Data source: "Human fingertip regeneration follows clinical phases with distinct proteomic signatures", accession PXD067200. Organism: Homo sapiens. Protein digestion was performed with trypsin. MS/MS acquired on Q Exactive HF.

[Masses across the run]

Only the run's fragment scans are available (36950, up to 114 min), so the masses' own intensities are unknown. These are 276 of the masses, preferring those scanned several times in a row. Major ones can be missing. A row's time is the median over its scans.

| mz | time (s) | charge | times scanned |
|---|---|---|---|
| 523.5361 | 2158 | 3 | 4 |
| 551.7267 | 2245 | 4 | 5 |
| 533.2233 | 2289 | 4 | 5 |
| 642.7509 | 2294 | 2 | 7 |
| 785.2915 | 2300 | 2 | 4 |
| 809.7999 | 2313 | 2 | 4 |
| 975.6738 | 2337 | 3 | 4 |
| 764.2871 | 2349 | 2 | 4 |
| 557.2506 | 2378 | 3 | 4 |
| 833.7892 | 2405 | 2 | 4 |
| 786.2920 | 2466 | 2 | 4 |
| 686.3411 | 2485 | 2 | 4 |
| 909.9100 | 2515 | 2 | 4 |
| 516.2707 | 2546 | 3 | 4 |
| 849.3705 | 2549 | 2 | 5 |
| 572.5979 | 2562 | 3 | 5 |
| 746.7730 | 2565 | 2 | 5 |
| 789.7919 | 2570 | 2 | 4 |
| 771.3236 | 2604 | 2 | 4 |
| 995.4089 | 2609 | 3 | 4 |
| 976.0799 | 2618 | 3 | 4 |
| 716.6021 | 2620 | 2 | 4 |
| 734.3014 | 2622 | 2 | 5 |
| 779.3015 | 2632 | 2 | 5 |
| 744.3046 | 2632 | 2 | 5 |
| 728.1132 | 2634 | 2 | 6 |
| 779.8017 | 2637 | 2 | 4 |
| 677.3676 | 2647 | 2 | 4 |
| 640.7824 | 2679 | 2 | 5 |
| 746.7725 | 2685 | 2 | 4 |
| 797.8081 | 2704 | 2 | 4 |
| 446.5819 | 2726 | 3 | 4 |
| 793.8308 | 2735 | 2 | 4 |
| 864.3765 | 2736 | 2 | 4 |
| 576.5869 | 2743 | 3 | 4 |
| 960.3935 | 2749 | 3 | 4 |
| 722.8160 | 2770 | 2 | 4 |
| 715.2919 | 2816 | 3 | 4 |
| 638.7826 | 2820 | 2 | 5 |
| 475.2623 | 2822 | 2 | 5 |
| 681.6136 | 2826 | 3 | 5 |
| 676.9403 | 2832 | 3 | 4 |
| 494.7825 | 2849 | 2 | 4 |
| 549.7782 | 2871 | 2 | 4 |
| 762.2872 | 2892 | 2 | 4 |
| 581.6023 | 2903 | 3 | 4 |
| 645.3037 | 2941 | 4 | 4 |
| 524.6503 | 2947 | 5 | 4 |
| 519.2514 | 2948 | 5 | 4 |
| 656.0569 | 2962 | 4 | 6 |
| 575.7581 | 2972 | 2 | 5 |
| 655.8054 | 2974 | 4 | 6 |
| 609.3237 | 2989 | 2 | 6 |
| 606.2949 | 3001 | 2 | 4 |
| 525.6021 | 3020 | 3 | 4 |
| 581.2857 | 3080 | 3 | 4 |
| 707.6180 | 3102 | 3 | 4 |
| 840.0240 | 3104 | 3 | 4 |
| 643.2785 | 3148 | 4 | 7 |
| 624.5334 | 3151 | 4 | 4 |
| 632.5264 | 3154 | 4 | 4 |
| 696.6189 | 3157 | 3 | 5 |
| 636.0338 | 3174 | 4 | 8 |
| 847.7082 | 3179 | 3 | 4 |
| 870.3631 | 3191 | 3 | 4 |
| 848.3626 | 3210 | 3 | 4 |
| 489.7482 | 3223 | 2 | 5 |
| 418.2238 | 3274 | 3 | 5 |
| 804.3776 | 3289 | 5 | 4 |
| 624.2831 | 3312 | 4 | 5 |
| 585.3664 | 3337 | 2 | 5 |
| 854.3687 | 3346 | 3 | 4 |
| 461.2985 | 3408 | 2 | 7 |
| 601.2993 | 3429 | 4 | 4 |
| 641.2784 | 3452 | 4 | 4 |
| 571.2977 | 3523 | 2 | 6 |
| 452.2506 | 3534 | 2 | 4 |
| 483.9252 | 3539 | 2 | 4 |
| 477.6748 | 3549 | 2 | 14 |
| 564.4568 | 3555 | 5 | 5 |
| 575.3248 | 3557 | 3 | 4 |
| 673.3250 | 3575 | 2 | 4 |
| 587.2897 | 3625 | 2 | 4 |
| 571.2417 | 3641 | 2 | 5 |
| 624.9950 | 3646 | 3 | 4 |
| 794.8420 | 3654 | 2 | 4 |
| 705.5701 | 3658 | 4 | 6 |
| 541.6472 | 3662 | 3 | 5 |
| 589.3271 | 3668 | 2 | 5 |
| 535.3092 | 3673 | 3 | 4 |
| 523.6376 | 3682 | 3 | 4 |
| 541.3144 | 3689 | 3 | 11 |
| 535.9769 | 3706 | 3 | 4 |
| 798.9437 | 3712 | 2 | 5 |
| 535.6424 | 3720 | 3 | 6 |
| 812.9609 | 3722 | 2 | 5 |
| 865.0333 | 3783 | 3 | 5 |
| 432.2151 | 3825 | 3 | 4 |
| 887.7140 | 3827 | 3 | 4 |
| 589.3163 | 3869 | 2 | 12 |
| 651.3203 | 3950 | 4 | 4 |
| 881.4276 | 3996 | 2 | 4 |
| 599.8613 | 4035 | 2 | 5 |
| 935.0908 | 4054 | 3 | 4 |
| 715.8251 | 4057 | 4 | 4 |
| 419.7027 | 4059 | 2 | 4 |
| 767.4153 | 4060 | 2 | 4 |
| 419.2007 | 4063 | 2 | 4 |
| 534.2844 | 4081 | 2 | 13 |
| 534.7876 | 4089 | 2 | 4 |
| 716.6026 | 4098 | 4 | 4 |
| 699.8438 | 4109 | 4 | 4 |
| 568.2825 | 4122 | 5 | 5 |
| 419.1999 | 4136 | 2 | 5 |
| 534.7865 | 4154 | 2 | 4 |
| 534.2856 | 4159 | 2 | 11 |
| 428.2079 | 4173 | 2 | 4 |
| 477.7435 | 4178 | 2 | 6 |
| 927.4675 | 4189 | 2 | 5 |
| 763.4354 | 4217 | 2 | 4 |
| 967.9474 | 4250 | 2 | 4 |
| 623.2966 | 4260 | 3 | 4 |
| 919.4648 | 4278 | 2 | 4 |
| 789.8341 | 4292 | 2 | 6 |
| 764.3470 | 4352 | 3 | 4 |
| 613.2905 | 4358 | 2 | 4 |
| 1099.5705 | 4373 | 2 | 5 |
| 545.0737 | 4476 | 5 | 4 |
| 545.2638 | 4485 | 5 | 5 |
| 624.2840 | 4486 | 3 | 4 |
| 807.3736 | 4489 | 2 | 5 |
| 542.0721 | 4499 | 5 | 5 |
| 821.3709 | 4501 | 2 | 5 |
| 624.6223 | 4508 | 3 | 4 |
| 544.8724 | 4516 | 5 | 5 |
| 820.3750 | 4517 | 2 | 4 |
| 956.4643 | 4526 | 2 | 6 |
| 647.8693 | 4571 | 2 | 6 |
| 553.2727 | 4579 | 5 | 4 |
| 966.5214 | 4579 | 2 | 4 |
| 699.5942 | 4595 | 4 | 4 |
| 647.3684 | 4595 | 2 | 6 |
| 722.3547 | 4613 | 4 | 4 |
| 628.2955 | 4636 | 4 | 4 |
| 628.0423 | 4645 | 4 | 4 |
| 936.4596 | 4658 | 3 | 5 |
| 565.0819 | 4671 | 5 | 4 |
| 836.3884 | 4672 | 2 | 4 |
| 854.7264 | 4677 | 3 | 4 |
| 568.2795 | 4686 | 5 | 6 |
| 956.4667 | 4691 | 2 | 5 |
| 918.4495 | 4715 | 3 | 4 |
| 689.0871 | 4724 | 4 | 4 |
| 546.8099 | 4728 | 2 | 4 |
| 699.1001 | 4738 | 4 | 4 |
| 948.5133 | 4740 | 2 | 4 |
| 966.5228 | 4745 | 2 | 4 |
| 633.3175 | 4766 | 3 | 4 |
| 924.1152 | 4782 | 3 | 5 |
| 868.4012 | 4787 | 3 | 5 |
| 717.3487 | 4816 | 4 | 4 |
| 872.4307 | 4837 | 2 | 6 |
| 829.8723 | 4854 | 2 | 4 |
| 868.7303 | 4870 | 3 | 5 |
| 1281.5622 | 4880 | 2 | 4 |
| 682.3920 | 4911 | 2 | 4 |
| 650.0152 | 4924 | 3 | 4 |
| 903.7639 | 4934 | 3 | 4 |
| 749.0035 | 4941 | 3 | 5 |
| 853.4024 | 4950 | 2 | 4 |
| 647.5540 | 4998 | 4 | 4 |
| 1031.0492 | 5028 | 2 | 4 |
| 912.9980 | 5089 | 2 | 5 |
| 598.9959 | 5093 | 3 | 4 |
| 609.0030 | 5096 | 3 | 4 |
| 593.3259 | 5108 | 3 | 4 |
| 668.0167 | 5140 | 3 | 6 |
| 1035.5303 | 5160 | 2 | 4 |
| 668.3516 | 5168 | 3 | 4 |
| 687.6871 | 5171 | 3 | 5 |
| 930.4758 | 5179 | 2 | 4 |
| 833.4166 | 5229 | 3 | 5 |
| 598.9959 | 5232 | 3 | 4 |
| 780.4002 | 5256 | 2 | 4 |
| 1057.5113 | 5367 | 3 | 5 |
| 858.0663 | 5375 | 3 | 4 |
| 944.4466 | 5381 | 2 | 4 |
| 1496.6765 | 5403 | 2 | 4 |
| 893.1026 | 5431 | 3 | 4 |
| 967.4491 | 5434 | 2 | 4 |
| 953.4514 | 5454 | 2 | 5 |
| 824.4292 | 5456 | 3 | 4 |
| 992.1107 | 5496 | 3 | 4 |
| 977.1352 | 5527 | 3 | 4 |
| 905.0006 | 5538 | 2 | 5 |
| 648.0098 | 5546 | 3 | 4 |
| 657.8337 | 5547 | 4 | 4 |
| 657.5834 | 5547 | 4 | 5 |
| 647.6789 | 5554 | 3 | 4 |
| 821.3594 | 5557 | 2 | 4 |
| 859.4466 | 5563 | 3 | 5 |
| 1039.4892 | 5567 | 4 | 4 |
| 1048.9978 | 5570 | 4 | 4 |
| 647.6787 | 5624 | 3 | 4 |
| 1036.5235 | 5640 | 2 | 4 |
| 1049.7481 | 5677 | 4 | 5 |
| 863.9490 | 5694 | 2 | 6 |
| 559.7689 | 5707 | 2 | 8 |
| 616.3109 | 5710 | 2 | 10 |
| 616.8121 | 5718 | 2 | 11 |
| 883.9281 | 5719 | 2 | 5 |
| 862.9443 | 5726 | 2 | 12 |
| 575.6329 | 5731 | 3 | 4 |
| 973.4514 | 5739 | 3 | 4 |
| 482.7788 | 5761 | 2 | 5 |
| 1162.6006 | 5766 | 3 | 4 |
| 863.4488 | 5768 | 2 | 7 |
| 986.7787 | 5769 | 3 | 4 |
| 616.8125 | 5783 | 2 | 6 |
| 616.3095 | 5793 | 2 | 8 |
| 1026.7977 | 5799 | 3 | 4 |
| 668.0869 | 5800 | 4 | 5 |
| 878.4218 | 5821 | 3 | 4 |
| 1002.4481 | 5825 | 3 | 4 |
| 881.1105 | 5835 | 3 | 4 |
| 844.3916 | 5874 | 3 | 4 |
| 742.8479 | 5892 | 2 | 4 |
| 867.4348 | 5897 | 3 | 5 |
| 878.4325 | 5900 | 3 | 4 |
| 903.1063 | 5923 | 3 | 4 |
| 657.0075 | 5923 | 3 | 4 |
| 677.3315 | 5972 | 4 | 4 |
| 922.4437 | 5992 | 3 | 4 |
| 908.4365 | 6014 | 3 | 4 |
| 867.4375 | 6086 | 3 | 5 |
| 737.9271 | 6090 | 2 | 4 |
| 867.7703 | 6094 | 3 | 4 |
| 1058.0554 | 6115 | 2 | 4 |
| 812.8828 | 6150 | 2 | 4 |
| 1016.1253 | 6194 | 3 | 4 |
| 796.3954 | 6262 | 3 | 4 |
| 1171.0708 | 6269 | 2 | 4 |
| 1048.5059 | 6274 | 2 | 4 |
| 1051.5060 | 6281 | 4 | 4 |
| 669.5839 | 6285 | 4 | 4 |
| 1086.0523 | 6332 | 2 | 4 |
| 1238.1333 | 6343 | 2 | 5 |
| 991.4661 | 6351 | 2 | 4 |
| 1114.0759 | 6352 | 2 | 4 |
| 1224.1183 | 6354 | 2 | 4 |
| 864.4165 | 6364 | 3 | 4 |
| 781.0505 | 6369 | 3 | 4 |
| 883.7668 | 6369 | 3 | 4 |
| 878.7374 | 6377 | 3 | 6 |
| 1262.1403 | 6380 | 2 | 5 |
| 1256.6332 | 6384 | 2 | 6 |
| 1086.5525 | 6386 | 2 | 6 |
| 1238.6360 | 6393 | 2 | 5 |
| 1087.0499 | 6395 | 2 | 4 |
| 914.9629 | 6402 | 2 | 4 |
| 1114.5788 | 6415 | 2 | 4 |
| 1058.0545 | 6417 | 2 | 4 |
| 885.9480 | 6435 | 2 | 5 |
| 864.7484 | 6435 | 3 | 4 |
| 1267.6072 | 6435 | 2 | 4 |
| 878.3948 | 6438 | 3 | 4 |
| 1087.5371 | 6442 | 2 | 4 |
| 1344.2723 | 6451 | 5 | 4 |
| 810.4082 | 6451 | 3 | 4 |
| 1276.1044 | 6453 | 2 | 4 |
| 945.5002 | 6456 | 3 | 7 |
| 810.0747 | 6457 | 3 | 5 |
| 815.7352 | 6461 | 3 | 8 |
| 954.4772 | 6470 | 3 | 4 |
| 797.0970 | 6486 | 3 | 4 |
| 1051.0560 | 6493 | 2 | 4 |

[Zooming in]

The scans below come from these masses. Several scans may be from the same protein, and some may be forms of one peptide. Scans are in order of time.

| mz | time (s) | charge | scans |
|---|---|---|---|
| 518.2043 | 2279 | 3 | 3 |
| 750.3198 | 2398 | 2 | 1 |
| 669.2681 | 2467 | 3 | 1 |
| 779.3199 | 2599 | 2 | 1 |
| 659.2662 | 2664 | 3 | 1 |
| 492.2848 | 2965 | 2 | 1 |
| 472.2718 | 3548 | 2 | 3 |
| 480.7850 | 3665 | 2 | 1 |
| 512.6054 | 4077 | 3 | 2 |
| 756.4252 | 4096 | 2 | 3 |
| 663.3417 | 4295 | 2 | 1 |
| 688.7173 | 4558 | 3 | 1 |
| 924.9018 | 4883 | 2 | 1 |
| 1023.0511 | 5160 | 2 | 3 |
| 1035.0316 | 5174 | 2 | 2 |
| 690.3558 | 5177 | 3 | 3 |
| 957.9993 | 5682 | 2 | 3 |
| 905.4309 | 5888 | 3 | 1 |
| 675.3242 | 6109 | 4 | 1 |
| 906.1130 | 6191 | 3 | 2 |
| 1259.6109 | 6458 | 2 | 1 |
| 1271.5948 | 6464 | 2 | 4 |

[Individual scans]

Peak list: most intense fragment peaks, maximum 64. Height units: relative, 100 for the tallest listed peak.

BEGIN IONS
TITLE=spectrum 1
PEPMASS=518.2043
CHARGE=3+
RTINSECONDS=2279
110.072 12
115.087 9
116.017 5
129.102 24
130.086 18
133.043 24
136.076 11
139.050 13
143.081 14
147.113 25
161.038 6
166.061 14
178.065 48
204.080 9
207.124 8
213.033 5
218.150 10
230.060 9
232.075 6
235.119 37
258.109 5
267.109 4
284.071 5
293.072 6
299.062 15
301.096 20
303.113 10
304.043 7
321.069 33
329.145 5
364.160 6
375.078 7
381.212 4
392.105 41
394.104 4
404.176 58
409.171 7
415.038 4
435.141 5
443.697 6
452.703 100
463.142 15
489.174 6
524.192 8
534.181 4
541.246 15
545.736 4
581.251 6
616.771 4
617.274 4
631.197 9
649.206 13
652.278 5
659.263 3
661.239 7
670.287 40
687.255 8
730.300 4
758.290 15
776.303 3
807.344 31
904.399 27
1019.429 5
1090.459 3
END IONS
Peak labels:
110.072  immonium H
115.087  int(AA-CO)
129.102  y1-H2O+
130.086  y1-NH3+
133.043  a1+
136.076  immonium Y
143.081  int(AA)
147.113  y1+
204.080  int(C(+57.02)A-CO)
207.124  int(PH-CO)
218.150  y2+
232.075  int(C(+57.02)A)
235.119  int(PH)
258.109  int(AAD)
267.109  int(HE)
293.072  a2+
303.113  int(C(+57.02)AA)
321.069  b2+
329.145  int(AAAD)
364.160  int(PHE)
381.212  y3+
392.105  b3+
404.176  y6++
443.697  y7-H2O++
452.703  y7++
463.142  b4+
524.192  int(PHEC(+57.02))
534.181  b5+
541.246  y4+
545.736  y9++
581.251  y10++
616.771  y11++
617.274  y11++ isotope
631.197  b6-H2O+
649.206  b6+
652.278  y5-H2O+
670.287  y5+
687.255  int(PHEC(+57.02)Y)
758.290  int(PHEC(+57.02)YA)
807.344  y6+
904.399  y7+
1019.429  y8+
1090.459  y9+
Peptide: C(+57.02)C(+57.02)AAADPHEC(+57.02)YAK - confident

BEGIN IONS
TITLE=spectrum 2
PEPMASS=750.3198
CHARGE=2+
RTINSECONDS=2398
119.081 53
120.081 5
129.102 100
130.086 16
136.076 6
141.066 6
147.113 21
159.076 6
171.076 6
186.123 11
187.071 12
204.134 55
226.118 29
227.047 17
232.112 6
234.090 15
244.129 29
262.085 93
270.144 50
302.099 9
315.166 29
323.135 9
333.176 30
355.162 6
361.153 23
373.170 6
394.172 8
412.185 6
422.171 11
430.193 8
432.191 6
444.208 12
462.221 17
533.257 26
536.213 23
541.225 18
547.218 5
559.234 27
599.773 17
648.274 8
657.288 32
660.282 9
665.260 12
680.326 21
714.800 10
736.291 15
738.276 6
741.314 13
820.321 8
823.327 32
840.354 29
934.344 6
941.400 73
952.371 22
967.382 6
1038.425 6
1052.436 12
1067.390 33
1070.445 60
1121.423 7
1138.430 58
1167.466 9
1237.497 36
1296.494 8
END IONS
Peak labels:
120.081  immonium F
129.102  y1-H2O+
130.086  y1-NH3+
147.113  y1+
159.076  a2+
186.123  y2-H2O+
187.071  b2+
204.134  y2+
244.129  int(DK)
302.099  b3+
315.166  y3-H2O+
333.176  y3+
355.162  int(DKE-H2O)
373.170  int(DKE)
412.185  b4-H2O+
430.193  b4+
444.208  y4-H2O+
462.221  y4+
533.257  y5+
541.225  b5-H2O+
559.234  b5+
599.773  y10++
657.288  y11++
660.282  b6+
680.326  y6+
714.800  y12++
741.314  prec-H2O++
820.321  b7+
823.327  y7-NH3+
840.354  y7+
941.400  y8+
967.382  b8+
1038.425  b9+
1052.436  y9-H2O+
1070.445  y9+
1167.466  b10+
1296.494  b11+
Peptide: ADDKETC(+57.02)FAEEGK - confident
Probably mixed in: TC(+57.02)VADESAENC(+57.02)DK (2+), giving b2+ 262.085, b3+ 361.153, y3+ 422.171, b4+ 432.191, y4+ 536.213, b5+ 547.218, y5+ 665.260, y6+ 736.291, y8+ 952.371, y9+ 1067.390, y10+ 1138.430, y11+ 1237.497

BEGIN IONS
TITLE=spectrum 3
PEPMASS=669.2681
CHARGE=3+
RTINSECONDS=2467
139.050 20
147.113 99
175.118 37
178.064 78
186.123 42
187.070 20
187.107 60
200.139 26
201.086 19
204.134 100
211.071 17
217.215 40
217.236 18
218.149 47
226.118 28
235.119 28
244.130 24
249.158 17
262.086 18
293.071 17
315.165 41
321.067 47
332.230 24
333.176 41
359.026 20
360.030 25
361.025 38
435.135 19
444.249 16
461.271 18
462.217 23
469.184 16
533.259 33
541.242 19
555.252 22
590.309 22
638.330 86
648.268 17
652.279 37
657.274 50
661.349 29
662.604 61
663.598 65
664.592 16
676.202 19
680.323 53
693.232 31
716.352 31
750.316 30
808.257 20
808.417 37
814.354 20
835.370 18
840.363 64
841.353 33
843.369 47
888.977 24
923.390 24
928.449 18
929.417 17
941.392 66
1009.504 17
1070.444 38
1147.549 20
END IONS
Against scan 2, this peptide measures about 506.16 Da heavier. The peaks in common include scan 2's y2+, y3+, y4+, y5+, y6+, y7+, y8+ and y9+. Shifted by that mass: that scan's b2+ to 693.232 (b5+ here), b3+ to 808.257 (b6+ here).
Peak labels:
147.113  y1+
186.123  y2-H2O+
187.070  int(AD)
187.107  y2-NH3+
201.086  int(AE)
204.134  y2+
244.130  int(DK)
262.086  int(TC(+57.02))
293.071  a2+
315.165  y3-H2O+
321.067  b2+
333.176  y3+
462.217  y4+
533.259  y5+
663.598  prec-NH3+++
676.202  b5-NH3+
680.323  y6+
693.232  b5+
750.316  y13++
808.257  b6+
840.363  y7+
843.369  y14++
923.390  y15++
941.392  y8+
1070.444  y9+
Peptide: C(+57.02)C(+57.02)K(+58.01)ADDKETC(+57.02)FAEEGK - likely

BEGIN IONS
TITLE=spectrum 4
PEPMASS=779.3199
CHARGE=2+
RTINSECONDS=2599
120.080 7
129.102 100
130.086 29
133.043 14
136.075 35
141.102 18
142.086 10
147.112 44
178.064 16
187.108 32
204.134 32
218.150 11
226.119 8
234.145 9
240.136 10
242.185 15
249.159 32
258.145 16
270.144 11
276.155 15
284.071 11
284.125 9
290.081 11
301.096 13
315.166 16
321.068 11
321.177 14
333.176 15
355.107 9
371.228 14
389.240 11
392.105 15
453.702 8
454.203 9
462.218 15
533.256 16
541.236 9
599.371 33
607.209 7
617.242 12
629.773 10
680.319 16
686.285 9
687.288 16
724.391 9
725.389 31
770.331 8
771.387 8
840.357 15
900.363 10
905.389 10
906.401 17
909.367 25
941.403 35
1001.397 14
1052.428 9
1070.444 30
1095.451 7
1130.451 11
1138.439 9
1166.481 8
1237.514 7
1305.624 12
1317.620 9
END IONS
Against scan 2, the neutral mass is about 58.00 Da heavier. Recurring here: scan 2's y2+, y3+, y4+, y5+, y6+, y7+, y8+ and y9+. Moved by the same mass, divided by the ion's charge: that scan's b5+ to 617.242, y11++ to 686.285.
Peak labels:
120.080  immonium F
129.102  y1-H2O+
130.086  y1-NH3+
133.043  immonium C(cam)
147.112  y1+
187.108  y2-NH3+
204.134  y2+
315.166  y3-H2O+
333.176  y3+
462.218  y4+
533.256  y5+
617.242  b5+
680.319  y6+
686.285  y11++
840.357  y7+
941.403  y8+
1052.428  y9-H2O+
1070.444  y9+
Peptide: ADDK(+58.01)ETC(+57.02)FAEEGK - likely

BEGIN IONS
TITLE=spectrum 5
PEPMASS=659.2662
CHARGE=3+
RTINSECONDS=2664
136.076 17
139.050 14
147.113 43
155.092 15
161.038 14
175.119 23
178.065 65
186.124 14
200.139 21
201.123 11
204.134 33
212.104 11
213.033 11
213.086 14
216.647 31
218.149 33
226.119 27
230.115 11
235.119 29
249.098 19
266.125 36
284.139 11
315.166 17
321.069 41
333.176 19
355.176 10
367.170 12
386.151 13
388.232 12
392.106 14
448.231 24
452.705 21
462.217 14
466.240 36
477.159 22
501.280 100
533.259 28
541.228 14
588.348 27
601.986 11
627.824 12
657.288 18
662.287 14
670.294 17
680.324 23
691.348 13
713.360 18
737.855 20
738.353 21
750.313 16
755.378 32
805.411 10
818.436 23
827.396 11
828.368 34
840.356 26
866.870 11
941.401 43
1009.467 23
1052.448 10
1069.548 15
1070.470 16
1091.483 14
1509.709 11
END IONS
Relative to scan 2, the neutral mass is about 476.15 Da heavier. Shared peaks include that scan's y2+, y3+, y4+, y5+, y6+, y7+, y8+ and y11++.
Peak labels:
147.113  y1+
186.124  y2-H2O+
204.134  y2+
315.166  y3-H2O+
321.069  b2+
333.176  y3+
462.217  y4+
477.159  b3+
533.259  y5+
657.288  y11++
680.324  y6+
750.313  y13++
828.368  y14++
840.356  y7+
941.401  y8+
Peptide: C(+57.02)C(+57.02)K(+27.99)ADDKETC(+57.02)FAEEGK - probable

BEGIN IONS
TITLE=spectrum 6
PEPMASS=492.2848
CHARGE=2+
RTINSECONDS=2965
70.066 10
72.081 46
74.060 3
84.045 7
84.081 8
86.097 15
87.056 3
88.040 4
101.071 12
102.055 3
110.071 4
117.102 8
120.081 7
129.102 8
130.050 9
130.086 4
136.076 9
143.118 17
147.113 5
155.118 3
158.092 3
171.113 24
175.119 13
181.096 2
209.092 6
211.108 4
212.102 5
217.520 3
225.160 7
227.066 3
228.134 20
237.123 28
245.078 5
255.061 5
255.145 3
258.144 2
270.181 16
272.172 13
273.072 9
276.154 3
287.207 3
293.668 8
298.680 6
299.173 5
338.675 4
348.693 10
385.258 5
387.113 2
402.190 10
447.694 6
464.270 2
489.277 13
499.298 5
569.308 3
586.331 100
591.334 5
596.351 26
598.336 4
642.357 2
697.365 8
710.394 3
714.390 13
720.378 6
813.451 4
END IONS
Peak labels:
70.066  immonium P
72.081  immonium V
84.045  immonium Q-NH3
86.097  immonium L/I
101.071  immonium Q
143.118  a2+
158.092  y1-NH3+
171.113  b2+
175.119  y1+
212.102  int(PGG)
228.134  int(VQ)
258.144  int(GSL)
270.181  b3+
293.668  y6++
348.693  y7-H2O++
489.277  y5+
569.308  y6-NH3+
586.331  y6+
697.365  y7-NH3+
714.390  y7+
813.451  y8+
Peptide: GLVQPGGSLR - confident

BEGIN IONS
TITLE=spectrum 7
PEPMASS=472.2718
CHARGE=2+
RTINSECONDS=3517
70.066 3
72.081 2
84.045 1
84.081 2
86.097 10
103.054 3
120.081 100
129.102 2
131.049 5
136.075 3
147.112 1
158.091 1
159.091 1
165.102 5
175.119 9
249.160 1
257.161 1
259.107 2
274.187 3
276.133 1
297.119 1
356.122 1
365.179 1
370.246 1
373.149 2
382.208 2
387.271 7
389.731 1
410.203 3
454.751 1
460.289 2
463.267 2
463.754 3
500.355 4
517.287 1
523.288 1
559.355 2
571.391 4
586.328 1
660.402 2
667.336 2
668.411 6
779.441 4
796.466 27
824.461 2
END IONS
Peak labels:
72.081  immonium V
84.045  immonium Q-NH3
86.097  immonium L/I
120.081  immonium F
158.091  y1-NH3+
175.119  y1+
257.161  y2-NH3+
259.107  b2-NH3+
274.187  y2+
276.133  b2+
297.119  int(QN(-17.03)A)
356.122  b3-NH3+
370.246  y3-NH3+
373.149  b3+
387.271  y3+
410.203  int(QN(-17.03)AL)
463.267  prec-H2O++
463.754  prec-NH3++
500.355  y4+
571.391  y5+
668.411  y6+
779.441  y7-NH3+
796.466  y7+
Peptide: FQN(-17.03)ALLVR - likely

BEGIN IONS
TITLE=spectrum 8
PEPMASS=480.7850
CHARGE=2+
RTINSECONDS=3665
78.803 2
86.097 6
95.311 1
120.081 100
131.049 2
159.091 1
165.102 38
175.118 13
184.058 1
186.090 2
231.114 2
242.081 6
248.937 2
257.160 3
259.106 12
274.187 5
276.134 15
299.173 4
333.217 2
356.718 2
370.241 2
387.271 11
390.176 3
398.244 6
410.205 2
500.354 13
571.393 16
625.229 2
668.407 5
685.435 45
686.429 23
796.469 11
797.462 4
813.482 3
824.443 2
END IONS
Peak labels:
86.097  immonium L/I
120.081  immonium F
175.118  y1+
257.160  y2-NH3+
259.106  b2-NH3+
274.187  y2+
276.134  b2+
299.173  int(NAL)
370.241  y3-NH3+
387.271  y3+
390.176  b3+
500.354  y4+
571.393  y5+
668.407  y6-NH3+
685.435  y6+
796.469  y7-NH3+
Peptide: FQNALLVR - possible or FQNALIVR - possible
Leucine and isoleucine cannot be told apart here.

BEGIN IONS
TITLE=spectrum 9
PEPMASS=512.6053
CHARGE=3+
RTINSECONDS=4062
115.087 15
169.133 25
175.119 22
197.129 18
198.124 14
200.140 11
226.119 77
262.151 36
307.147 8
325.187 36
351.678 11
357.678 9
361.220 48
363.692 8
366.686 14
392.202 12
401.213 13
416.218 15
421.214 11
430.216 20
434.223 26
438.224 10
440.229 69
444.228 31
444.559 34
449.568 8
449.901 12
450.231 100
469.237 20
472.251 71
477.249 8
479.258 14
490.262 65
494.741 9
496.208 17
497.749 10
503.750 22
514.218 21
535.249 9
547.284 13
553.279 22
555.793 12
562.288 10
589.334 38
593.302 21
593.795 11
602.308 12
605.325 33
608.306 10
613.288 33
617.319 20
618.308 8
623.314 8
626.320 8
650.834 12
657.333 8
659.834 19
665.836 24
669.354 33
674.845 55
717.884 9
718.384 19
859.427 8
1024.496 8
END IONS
Peak labels:
169.133  a2+
175.119  y1+
197.129  b2+
262.151  y2+
307.147  y5++
325.187  b3+
361.220  y3+
363.692  y6++
496.208  y4-H2O+
514.218  y4+
613.288  y5+
Peptide: VPQVSTPTLVEVSR + an aluminium ion in place of three protons (+23.958 Da) (site open) - probable

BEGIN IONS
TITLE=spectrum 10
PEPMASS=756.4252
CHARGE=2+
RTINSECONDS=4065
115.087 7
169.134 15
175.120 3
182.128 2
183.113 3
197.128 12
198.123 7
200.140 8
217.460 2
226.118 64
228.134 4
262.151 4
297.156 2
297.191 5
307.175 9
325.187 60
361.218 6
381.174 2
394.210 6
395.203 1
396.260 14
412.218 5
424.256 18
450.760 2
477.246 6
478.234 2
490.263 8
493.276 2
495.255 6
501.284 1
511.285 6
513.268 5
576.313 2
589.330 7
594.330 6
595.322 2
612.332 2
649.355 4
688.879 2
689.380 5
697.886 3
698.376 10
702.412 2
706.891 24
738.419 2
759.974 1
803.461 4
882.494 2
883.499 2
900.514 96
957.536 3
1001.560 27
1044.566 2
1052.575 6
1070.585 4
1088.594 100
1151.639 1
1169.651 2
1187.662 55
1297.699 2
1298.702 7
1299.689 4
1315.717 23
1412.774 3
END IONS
Relative to scan 9, this peptide measures about 23.96 Da lighter. Recurring here: scan 9's b2+, b3+, y1+, y2+ and y3+. Moved by the same mass: scan 9's y4+ to 490.263, y5+ to 589.330.
Peak labels:
169.134  a2+
175.120  y1+
197.128  b2+
198.123  int(PQ-CO)
200.140  int(QV-CO)
226.118  int(PQ)
228.134  int(QV)
262.151  y2+
297.191  a3+
307.175  b3-H2O+
325.187  b3+
361.218  y3+
396.260  a4+
412.218  int(PQVS)
424.256  b4+
450.760  y8++
490.263  y4+
493.276  b5-H2O+
501.284  y9++
511.285  b5+
513.268  int(PQVST)
589.330  y5+
594.330  y11++
612.332  b6+
649.355  y12-H2O++
697.886  y13-H2O++
698.376  y13-NH3++
702.412  y6+
706.891  y13++
803.461  y7+
882.494  y8-H2O+
883.499  y8-H2O+ isotope
900.514  y8+
1001.560  y9+
1070.585  y10-H2O+
1088.594  y10+
1151.639  b11+
1169.651  y11-H2O+
1187.662  y11+
1297.699  y12-H2O+
1298.702  y12-NH3+
1315.717  y12+
1412.774  y13+
Peptide: VPQVSTPTLVEVSR - confident

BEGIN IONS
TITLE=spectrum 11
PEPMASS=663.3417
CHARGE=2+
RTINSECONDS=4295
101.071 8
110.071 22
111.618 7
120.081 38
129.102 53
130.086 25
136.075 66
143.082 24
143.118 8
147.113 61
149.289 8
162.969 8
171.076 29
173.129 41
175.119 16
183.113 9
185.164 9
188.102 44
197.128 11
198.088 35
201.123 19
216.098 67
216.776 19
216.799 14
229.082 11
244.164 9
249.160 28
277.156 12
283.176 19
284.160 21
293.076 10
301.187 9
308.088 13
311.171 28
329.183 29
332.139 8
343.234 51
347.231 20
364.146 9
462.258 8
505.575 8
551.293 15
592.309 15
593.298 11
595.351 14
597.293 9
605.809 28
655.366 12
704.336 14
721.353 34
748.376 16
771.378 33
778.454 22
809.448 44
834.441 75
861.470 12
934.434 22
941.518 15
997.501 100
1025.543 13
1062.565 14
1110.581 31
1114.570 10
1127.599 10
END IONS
Peak labels:
101.071  immonium Q
129.102  y1-H2O+
130.086  y1-NH3+
136.075  immonium Y
147.113  y1+
173.129  int(SL-CO)
183.113  int(SL-H2O)
188.102  a2+
198.088  b2-H2O+
201.123  int(SL)
216.098  b2+
249.160  int(LY-CO)
277.156  int(LY)
301.187  a3+
311.171  b3-H2O+
329.183  b3+
347.231  y3+
462.258  y4+
593.298  y5+
704.336  y6-NH3+
721.353  y6+
834.441  y7+
997.501  y8+
1110.581  y9+
Peptide: NTLYLQMN(+0.98)SLK - confident

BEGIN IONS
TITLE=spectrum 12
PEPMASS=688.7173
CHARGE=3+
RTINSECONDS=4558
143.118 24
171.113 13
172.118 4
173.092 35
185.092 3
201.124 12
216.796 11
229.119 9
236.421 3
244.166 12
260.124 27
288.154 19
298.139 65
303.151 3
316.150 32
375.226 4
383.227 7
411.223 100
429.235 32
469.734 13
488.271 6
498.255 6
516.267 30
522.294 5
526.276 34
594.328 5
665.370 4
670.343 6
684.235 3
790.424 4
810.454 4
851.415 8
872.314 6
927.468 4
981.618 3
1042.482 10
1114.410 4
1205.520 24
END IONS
Peak labels:
201.124  b2+
288.154  int(LSS)
383.227  b4-H2O+
411.223  y7++
488.271  b5+
665.370  b13++
Peptide: VTLSSSKNLKPSSETKTQK via the M+1 peak - possible

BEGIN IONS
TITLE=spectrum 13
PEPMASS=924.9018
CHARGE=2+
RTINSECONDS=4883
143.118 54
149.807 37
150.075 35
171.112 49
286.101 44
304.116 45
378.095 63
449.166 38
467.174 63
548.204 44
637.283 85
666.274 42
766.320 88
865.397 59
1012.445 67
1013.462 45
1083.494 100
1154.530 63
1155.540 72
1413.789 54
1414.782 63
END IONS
Peak labels:
143.118  a2+
171.112  b2+
378.095  int(M(+15.99)DD)
449.166  y3-H2O+
467.174  y3+
548.204  b5+
637.283  y4+
766.320  b7+
865.397  y6+
1012.445  y7+
1083.494  b10+
1154.530  y9+
1155.540  y9+ isotope
Peptide: AVM(+15.99)DDFAAFVEK(+42.01)C(+57.02)C(+57.02)K - probable

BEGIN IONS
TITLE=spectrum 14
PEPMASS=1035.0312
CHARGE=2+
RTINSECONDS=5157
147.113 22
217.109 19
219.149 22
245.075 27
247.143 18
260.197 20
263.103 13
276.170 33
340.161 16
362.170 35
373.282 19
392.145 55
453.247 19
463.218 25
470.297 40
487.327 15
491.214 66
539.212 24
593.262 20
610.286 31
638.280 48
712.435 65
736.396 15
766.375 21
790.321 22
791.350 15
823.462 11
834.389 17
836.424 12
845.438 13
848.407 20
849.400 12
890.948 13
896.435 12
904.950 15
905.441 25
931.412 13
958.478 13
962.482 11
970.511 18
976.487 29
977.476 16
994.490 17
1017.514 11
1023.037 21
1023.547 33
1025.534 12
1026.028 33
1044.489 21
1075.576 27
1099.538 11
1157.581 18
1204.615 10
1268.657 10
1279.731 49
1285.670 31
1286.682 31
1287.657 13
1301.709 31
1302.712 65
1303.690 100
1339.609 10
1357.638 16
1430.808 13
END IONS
Peak labels:
147.113  y1+
219.149  a2+
245.075  int(DE)
247.143  b2+
260.197  y2+
263.103  int(FD)
276.170  int(FK)
340.161  int(PQN)
362.170  b3+
373.282  y3+
392.145  int(FDE)
453.247  int(PQNL)
463.218  a4+
470.297  y4-NH3+
487.327  y4+
491.214  b4+
539.212  int(FDEF)
610.286  a5+
638.280  b5+
712.435  y6+
766.375  b6+
823.462  y7-H2O+
845.438  y14-H2O++
896.435  b15-H2O++
905.441  b15++
976.487  y8-H2O+
994.490  y8+
1026.028  prec-H2O++
1075.576  b9+
1285.670  y11-H2O+
1286.682  y11-NH3+
1303.690  y11+
1339.609  b11-H2O+
1357.638  b11+
Peptide: VFDEFKPLVEEPQNLIK with an aluminium ion in place of three protons (+23.958 Da); the site is not settled - probable

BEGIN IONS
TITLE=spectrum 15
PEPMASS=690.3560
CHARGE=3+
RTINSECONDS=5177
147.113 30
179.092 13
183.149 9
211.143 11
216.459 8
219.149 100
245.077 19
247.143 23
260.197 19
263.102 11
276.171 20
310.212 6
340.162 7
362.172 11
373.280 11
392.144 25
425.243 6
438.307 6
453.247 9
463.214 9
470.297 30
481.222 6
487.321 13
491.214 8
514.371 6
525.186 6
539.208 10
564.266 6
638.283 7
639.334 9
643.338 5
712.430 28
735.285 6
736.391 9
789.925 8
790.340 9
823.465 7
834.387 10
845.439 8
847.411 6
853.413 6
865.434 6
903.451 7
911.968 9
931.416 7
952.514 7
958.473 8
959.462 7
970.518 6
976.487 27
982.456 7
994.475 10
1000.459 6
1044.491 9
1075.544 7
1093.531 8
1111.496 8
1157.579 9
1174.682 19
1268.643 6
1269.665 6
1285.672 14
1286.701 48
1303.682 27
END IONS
The same neutral mass as scan 14, in a different charge state and at about the same time. A modification may sit on another residue here, which would move the fragments between the two sites. Shared peaks include scan 14's b5+, y1+, y2+, y3+, y4+, y6+, y8+ and y11+.
Peak labels:
147.113  y1+
183.149  int(PL-CO)
211.143  int(PL)
219.149  a2+
245.077  int(DE)
247.143  b2+
260.197  y2+
263.102  int(FD)
276.171  int(FK)
310.212  int(PLV)
340.162  int(PQN)
362.172  b3+
373.280  y3+
392.144  int(FDE)
438.307  int(KPLV)
453.247  int(PQNL)
463.214  a4+
470.297  y4-NH3+
487.321  y4+
491.214  b4+
638.283  b5+
643.338  y11-H2O++
712.430  y6+
789.925  y13++
845.439  y14-H2O++
847.411  y7-H2O+
865.434  y7+
903.451  y15-NH3++
911.968  y15++
994.475  y8+
1075.544  y9-H2O+
1093.531  y9+
1285.672  y11-H2O+
1303.682  y11+
Peptide: VFDEFKPLVEEPQNLIK + an aluminium ion in place of three protons (+23.958 Da) (site open) - probable

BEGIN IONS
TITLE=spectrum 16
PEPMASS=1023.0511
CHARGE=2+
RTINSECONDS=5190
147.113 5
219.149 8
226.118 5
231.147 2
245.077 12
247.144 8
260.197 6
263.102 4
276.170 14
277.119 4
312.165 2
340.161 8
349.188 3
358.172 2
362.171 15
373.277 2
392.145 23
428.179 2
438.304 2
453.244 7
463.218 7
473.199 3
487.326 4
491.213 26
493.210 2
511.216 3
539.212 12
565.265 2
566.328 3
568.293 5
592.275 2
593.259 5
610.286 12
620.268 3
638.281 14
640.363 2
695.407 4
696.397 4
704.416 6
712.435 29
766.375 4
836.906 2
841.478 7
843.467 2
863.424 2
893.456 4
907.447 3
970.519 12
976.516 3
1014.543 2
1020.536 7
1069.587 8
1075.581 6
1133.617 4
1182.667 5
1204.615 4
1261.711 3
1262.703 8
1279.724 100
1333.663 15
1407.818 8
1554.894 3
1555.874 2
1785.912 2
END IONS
Relative to scan 15, the neutral mass is about 23.96 Da lighter. Recurring here: scan 15's b3+, b4+, b5+, y1+, y2+, y3+, y4+ and y6+. Shifted by that mass: scan 15's y7+ to 841.478, y8+ to 970.519, y9+ to 1069.587, y11+ to 1279.724.
Peak labels:
147.113  y1+
219.149  a2+
226.118  int(PQ)
245.077  int(DE)
247.144  b2+
260.197  y2+
263.102  int(FD)
276.170  int(FK)
277.119  int(EF)
340.161  int(PQN)
362.171  b3+
373.277  y3+
392.145  int(FDE)
438.304  int(KPLV)
453.244  int(PQNL)
463.218  a4+
473.199  b4-H2O+
487.326  y4+
491.213  b4+
539.212  int(FDEF)
566.328  int(PQNLI)
568.293  int(PLVEE)
610.286  a5+
620.268  b5-H2O+
638.281  b5+
640.363  y11++
695.407  y6-NH3+
704.416  y12++
712.435  y6+
766.375  b6+
836.906  b14++
841.478  y7+
863.424  b7+
893.456  b15++
970.519  y8+
976.516  b8+
1014.543  prec-NH3++
1069.587  y9+
1075.581  b9+
1182.667  y10+
1204.615  b10+
1261.711  y11-H2O+
1262.703  y11-NH3+
1279.724  y11+
1333.663  b11+
1407.818  y12+
1554.894  y13+
1785.912  b15+
Peptide: VFDEFKPLVEEPQNLIK - confident

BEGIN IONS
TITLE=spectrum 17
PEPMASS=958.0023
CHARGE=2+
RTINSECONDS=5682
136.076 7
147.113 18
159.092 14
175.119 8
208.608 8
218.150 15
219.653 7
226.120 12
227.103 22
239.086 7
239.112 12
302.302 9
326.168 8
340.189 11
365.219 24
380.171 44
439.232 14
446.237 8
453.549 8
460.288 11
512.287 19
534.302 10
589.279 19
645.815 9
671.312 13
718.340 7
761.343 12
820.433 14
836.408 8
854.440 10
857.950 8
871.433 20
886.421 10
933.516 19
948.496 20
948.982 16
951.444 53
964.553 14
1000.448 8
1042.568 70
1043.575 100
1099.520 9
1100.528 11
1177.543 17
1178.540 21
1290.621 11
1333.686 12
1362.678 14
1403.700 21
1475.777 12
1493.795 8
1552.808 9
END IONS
Peak labels: no assignments
Peptide: no peptide assigned

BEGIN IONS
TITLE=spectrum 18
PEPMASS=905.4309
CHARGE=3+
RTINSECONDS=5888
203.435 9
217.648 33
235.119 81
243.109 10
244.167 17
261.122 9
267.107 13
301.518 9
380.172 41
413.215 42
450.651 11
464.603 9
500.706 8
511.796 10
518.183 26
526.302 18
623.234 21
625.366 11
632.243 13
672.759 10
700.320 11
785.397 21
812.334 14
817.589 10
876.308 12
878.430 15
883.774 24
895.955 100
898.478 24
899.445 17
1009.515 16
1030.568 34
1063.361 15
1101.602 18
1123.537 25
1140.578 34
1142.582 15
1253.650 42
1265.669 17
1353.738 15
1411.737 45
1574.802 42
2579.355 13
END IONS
Peak labels:
413.215  y3+
450.651  b7++
526.302  y4+
623.234  b10-H2O++
625.366  y5+
632.243  b10++
672.759  b11-H2O++
785.397  y6+
898.478  y7+
1009.515  y8-NH3+
1063.361  b8+
1123.537  y9-NH3+
1140.578  y9+
1253.650  y10+
Peptide: RM(+15.99)PC(+57.02)AEDYLSVVLNQLC(+57.02)VLHEK and an aluminium ion in place of three protons (+23.958 Da), position not fixed by the fragments - unlikely

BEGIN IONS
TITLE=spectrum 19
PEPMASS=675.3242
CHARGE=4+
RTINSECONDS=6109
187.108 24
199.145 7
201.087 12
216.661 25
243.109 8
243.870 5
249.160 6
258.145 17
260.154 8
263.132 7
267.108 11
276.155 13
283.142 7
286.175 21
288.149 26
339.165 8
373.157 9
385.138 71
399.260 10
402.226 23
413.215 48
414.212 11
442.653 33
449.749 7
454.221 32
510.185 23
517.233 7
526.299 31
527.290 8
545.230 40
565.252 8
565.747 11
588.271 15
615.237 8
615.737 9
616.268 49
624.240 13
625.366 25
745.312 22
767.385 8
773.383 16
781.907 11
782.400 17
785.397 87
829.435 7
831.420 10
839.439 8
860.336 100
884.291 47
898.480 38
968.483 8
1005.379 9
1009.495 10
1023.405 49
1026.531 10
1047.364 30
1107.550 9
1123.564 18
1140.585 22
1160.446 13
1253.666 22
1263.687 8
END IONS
Peak labels:
187.108  int(SV)
199.145  int(VV)
201.087  int(AE)
243.109  int(NQ)
258.145  y2-H2O+
260.154  a2+
267.108  int(HE)
276.155  y2+
286.175  int(SVV)
288.149  b2+
373.157  b6++
399.260  int(LSVV)
413.215  y3+
442.653  b7++
449.749  y7++
526.299  y4+
545.230  b4+
588.271  a5+
615.237  b10-H2O++
615.737  b10-NH3++
616.268  b5+
624.240  b10++
625.366  y5+
745.312  b6+
767.385  y6-H2O+
785.397  y6+
884.291  b7+
898.480  y7+
968.483  y16-H2O++
1026.531  y8+
1047.364  b8+
1123.564  y9-NH3+
1140.585  y9+
1160.446  b9+
1253.666  y10+
Peptide: RMPC(+57.02)AEDYLSVVLNQLC(+57.02)VLHEK plus an aluminium ion in place of three protons (+23.958 Da), site not determined - probable

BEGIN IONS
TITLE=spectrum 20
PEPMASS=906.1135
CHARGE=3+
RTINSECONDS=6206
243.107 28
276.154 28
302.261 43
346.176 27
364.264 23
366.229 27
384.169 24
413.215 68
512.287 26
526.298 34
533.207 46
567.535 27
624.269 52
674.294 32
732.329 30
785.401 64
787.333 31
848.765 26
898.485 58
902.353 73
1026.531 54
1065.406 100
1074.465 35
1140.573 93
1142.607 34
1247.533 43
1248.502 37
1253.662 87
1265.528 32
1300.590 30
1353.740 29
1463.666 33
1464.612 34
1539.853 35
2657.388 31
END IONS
Compared with scan 19, this peptide measures about 18.05 Da heavier. The peaks in common include scan 19's y2+, y3+, y4+, y6+, y7+, y8+, y9+ and y10+. Shifted by that mass: that scan's b7+ to 902.353, b8+ to 1065.406.
Peak labels:
243.107  int(NQ)
276.154  y2+
413.215  y3+
526.298  y4+
533.207  b8++
624.269  b10-H2O++
674.294  b11-NH3++
732.329  b12++
785.401  y6+
787.333  b6+
898.485  y7+
902.353  b7+
1026.531  y8+
1065.406  b8+
1140.573  y9+
1247.533  b10-H2O+
1248.502  b10-NH3+
1253.662  y10+
1265.528  b10+
1300.590  b11-CH4SO+
1463.666  b12+
Peptide: (+26.02)-RM(+15.99)PC(+57.02)AEDYLSVVLNQLC(+57.02)VLHEK - likely

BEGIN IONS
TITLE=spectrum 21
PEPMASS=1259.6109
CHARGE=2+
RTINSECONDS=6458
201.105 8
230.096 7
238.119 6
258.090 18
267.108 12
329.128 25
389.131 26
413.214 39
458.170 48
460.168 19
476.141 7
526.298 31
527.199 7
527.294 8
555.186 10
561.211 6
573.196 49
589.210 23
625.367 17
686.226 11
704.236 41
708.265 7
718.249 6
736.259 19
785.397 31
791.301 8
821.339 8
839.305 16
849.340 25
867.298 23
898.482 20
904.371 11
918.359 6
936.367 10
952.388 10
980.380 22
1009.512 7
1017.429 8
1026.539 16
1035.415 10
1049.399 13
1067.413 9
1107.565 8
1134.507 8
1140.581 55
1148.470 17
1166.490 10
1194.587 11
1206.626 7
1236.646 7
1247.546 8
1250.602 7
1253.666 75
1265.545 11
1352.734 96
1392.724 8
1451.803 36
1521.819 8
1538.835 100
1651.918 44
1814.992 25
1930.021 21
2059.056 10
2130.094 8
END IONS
Relative to scan 19, this peptide measures about 180.06 Da lighter. Shared peaks include scan 19's y3+, y4+, y5+, y6+, y7+, y8+, y9+ and y10+. Moved by the same mass: scan 19's b7+ to 704.236 (b6+ here), b8+ to 867.298 (b7+ here), b9+ to 980.380 (b8+ here).
Peak labels:
201.105  a2+
230.096  int(PC(+57.02)-CO)
258.090  int(PC(+57.02))
267.108  int(HE)
329.128  int(PC(+57.02)A)
389.131  b3+
413.214  y3+
458.170  int(PC(+57.02)AE)
460.168  b4+
476.141  int(C(+57.02)AED)
526.298  y4+
573.196  int(PC(+57.02)AED)
589.210  b5+
625.367  y5+
686.226  b6-H2O+
704.236  b6+
736.259  int(PC(+57.02)AEDY)
785.397  y6+
839.305  a7+
867.298  b7+
898.482  y7+
952.388  a8+
980.380  b8+
1009.512  y8-NH3+
1026.539  y8+
1049.399  b9-H2O+
1067.413  b9+
1140.581  y9+
1148.470  b10-H2O+
1166.490  b10+
1236.646  y10-NH3+
1247.546  b11-H2O+
1250.602  prec-H2O++
1253.666  y10+
1265.545  b11+
1352.734  y11+
1451.803  y12+
1521.819  y13-NH3+
1538.835  y13+
1651.918  y14+
1814.992  y15+
1930.021  y16+
2059.056  y17+
2130.094  y18+
Peptide: MPC(+57.02)AEDYLSVVLNQLC(+57.02)VLHEK - confident

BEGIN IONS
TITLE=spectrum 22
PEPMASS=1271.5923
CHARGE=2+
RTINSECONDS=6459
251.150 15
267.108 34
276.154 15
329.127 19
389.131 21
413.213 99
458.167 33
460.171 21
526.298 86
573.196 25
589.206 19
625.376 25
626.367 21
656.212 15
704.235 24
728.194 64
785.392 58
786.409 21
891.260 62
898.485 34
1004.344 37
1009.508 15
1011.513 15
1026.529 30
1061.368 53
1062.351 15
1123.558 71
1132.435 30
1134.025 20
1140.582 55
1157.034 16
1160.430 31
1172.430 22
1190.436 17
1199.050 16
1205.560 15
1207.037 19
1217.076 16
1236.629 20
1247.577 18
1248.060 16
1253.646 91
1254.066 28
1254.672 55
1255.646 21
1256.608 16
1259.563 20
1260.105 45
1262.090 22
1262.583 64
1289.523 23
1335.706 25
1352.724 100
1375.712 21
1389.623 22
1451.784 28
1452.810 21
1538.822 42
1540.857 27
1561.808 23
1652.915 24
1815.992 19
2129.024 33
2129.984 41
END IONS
Relative to scan 21, the neutral mass is about 23.96 Da heavier. Recurring here: that scan's y6+, y7+, y8+, y9+, y10+, y11+, y12+ and y13+. Moved by the same mass: that scan's b6+ to 728.194, b7+ to 891.260, b8+ to 1004.344, b10+ to 1190.436, b11+ to 1289.523.
Peak labels:
251.150  int(LH)
267.108  int(HE)
276.154  y2+
329.127  int(PC(+57.02)A)
389.131  b3+
413.213  y3+
458.167  int(PC(+57.02)AE)
460.171  b4+
526.298  y4+
589.206  b5+
625.376  y5+
728.194  b6+
785.392  y6+
891.260  b7+
898.485  y7+
1004.344  b8+
1009.508  y8-NH3+
1026.529  y8+
1123.558  y9-NH3+
1134.025  b19++
1140.582  y9+
1172.430  b10-H2O+
1190.436  b10+
1236.629  y10-NH3+
1253.646  y10+
1262.583  prec-H2O++
1289.523  b11+
1335.706  y11-NH3+
1352.724  y11+
1451.784  y12+
1538.822  y13+
2129.984  b18+
Peptide: MPC(+57.02)AEDYLSVVLNQLC(+57.02)VLHEK with an aluminium ion in place of three protons (+23.958 Da); the site is not settled - probable

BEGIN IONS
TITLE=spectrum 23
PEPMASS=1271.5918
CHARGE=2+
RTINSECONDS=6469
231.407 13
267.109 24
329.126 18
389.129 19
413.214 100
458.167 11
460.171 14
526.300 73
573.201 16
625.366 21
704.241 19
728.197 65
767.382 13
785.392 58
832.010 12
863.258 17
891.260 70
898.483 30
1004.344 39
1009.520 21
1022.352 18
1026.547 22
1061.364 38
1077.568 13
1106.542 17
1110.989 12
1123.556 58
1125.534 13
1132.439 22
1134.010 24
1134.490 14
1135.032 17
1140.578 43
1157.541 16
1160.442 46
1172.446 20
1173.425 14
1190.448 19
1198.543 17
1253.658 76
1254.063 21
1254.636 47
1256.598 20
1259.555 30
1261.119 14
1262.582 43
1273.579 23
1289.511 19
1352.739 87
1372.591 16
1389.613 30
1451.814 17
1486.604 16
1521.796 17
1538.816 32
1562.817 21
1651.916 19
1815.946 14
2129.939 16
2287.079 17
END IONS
The same precursor as scan 22 and at about the same time. A modification may sit on another residue here, which would move the fragments between the two sites. The peaks in common include that scan's y6+, y7+, y8+, y9+, y10+, y11+, y12+ and y13+.
Peak labels:
267.109  int(HE)
329.126  int(PC(+57.02)A)
389.129  b3+
413.214  y3+
460.171  b4+
526.300  y4+
625.366  y5+
728.197  b6+
767.382  y6-H2O+
785.392  y6+
891.260  b7+
898.483  y7+
1004.344  b8+
1009.520  y8-NH3+
1026.547  y8+
1123.556  y9-NH3+
1134.010  b19++
1140.578  y9+
1157.541  y19++
1172.446  b10-H2O+
1190.448  b10+
1198.543  b20++
1253.658  y10+
1262.582  prec-H2O++
1289.511  b11+
1352.739  y11+
1451.814  y12+
1521.796  y13-NH3+
1538.816  y13+
1651.916  y14+
2129.939  b18+
Peptide: MPC(+57.02)AEDYLSVVLNQLC(+57.02)VLHEK, carrying an aluminium ion in place of three protons (+23.958 Da) at an undetermined site - probable

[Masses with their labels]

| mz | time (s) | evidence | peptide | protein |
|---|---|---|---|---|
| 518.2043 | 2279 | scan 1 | C(+57.02)C(+57.02)AAADPHEC(+57.02)YAK | ALB |
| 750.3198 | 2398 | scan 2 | ADDKETC(+57.02)FAEEGK | ALB |
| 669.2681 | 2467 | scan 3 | C(+57.02)C(+57.02)K(+58.01)ADDKETC(+57.02)FAEEGK (uncertain) | ALB, if the peptide is right |
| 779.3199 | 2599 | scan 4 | ADDK(+58.01)ETC(+57.02)FAEEGK (uncertain) | ALB, if the peptide is right |
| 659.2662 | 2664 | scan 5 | C(+57.02)C(+57.02)K(+27.99)ADDKETC(+57.02)FAEEGK | ALB |
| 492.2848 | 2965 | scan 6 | GLVQPGGSLR | IGHV3-74 (or a close relative) |
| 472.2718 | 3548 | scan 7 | FQN(-17.03)ALLVR (uncertain) | ALB, if the peptide is right |
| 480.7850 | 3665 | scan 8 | FQNALLVR (I or L uncertain) | ALB |
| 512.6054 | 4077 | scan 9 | VPQVSTPTLVEVSR, carrying an aluminium ion in place of three protons (+23.958 Da) at an undetermined site | ALB |
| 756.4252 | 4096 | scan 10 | VPQVSTPTLVEVSR | ALB |
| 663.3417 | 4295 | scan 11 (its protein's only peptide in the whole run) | NTLYLQMN(+0.98)SLK | IGHV3-15 (rests on one peptide) |
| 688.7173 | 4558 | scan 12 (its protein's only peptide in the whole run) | VTLSSSKNLKPSSETKTQK via the M+1 peak (only a guess) | WASHC2A, if the peptide is right (rests on one peptide) |
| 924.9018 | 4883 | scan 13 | AVM(+15.99)DDFAAFVEK(+42.01)C(+57.02)C(+57.02)K | ALB |
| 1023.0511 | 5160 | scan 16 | VFDEFKPLVEEPQNLIK | ALB |
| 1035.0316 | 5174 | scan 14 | VFDEFKPLVEEPQNLIK with an aluminium ion in place of three protons (+23.958 Da) (unlocalised) | ALB |
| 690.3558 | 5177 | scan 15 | VFDEFKPLVEEPQNLIK plus an aluminium ion in place of three protons (+23.958 Da), site not determined | ALB |
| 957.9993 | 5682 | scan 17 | unlabelled | - |
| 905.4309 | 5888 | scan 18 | RM(+15.99)PC(+57.02)AEDYLSVVLNQLC(+57.02)VLHEK, carrying an aluminium ion in place of three protons (+23.958 Da) at an undetermined site (only a guess) | ALB, if the peptide is right |
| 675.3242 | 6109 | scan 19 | RMPC(+57.02)AEDYLSVVLNQLC(+57.02)VLHEK with an aluminium ion in place of three protons (+23.958 Da); the site is not settled | ALB |
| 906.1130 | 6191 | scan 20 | (+26.02)-RM(+15.99)PC(+57.02)AEDYLSVVLNQLC(+57.02)VLHEK (uncertain) | ALB, if the peptide is right |
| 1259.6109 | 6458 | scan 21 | MPC(+57.02)AEDYLSVVLNQLC(+57.02)VLHEK | ALB |
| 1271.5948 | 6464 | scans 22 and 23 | MPC(+57.02)AEDYLSVVLNQLC(+57.02)VLHEK with an aluminium ion in place of three protons (+23.958 Da); the site is not settled | ALB |

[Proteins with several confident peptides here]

- Scans 1, 2, 5, 8, 9, 10, 13, 14, 15, 16, 19, 21, 22 and 23: 9 peptides of Albumin (ALB, P02768). These scans cover residues 384-413, 427-434, 439-452, 469-490 and 570-597 of its 609 residues. Scans 3, 4, 7, 18 and 20 may belong here too.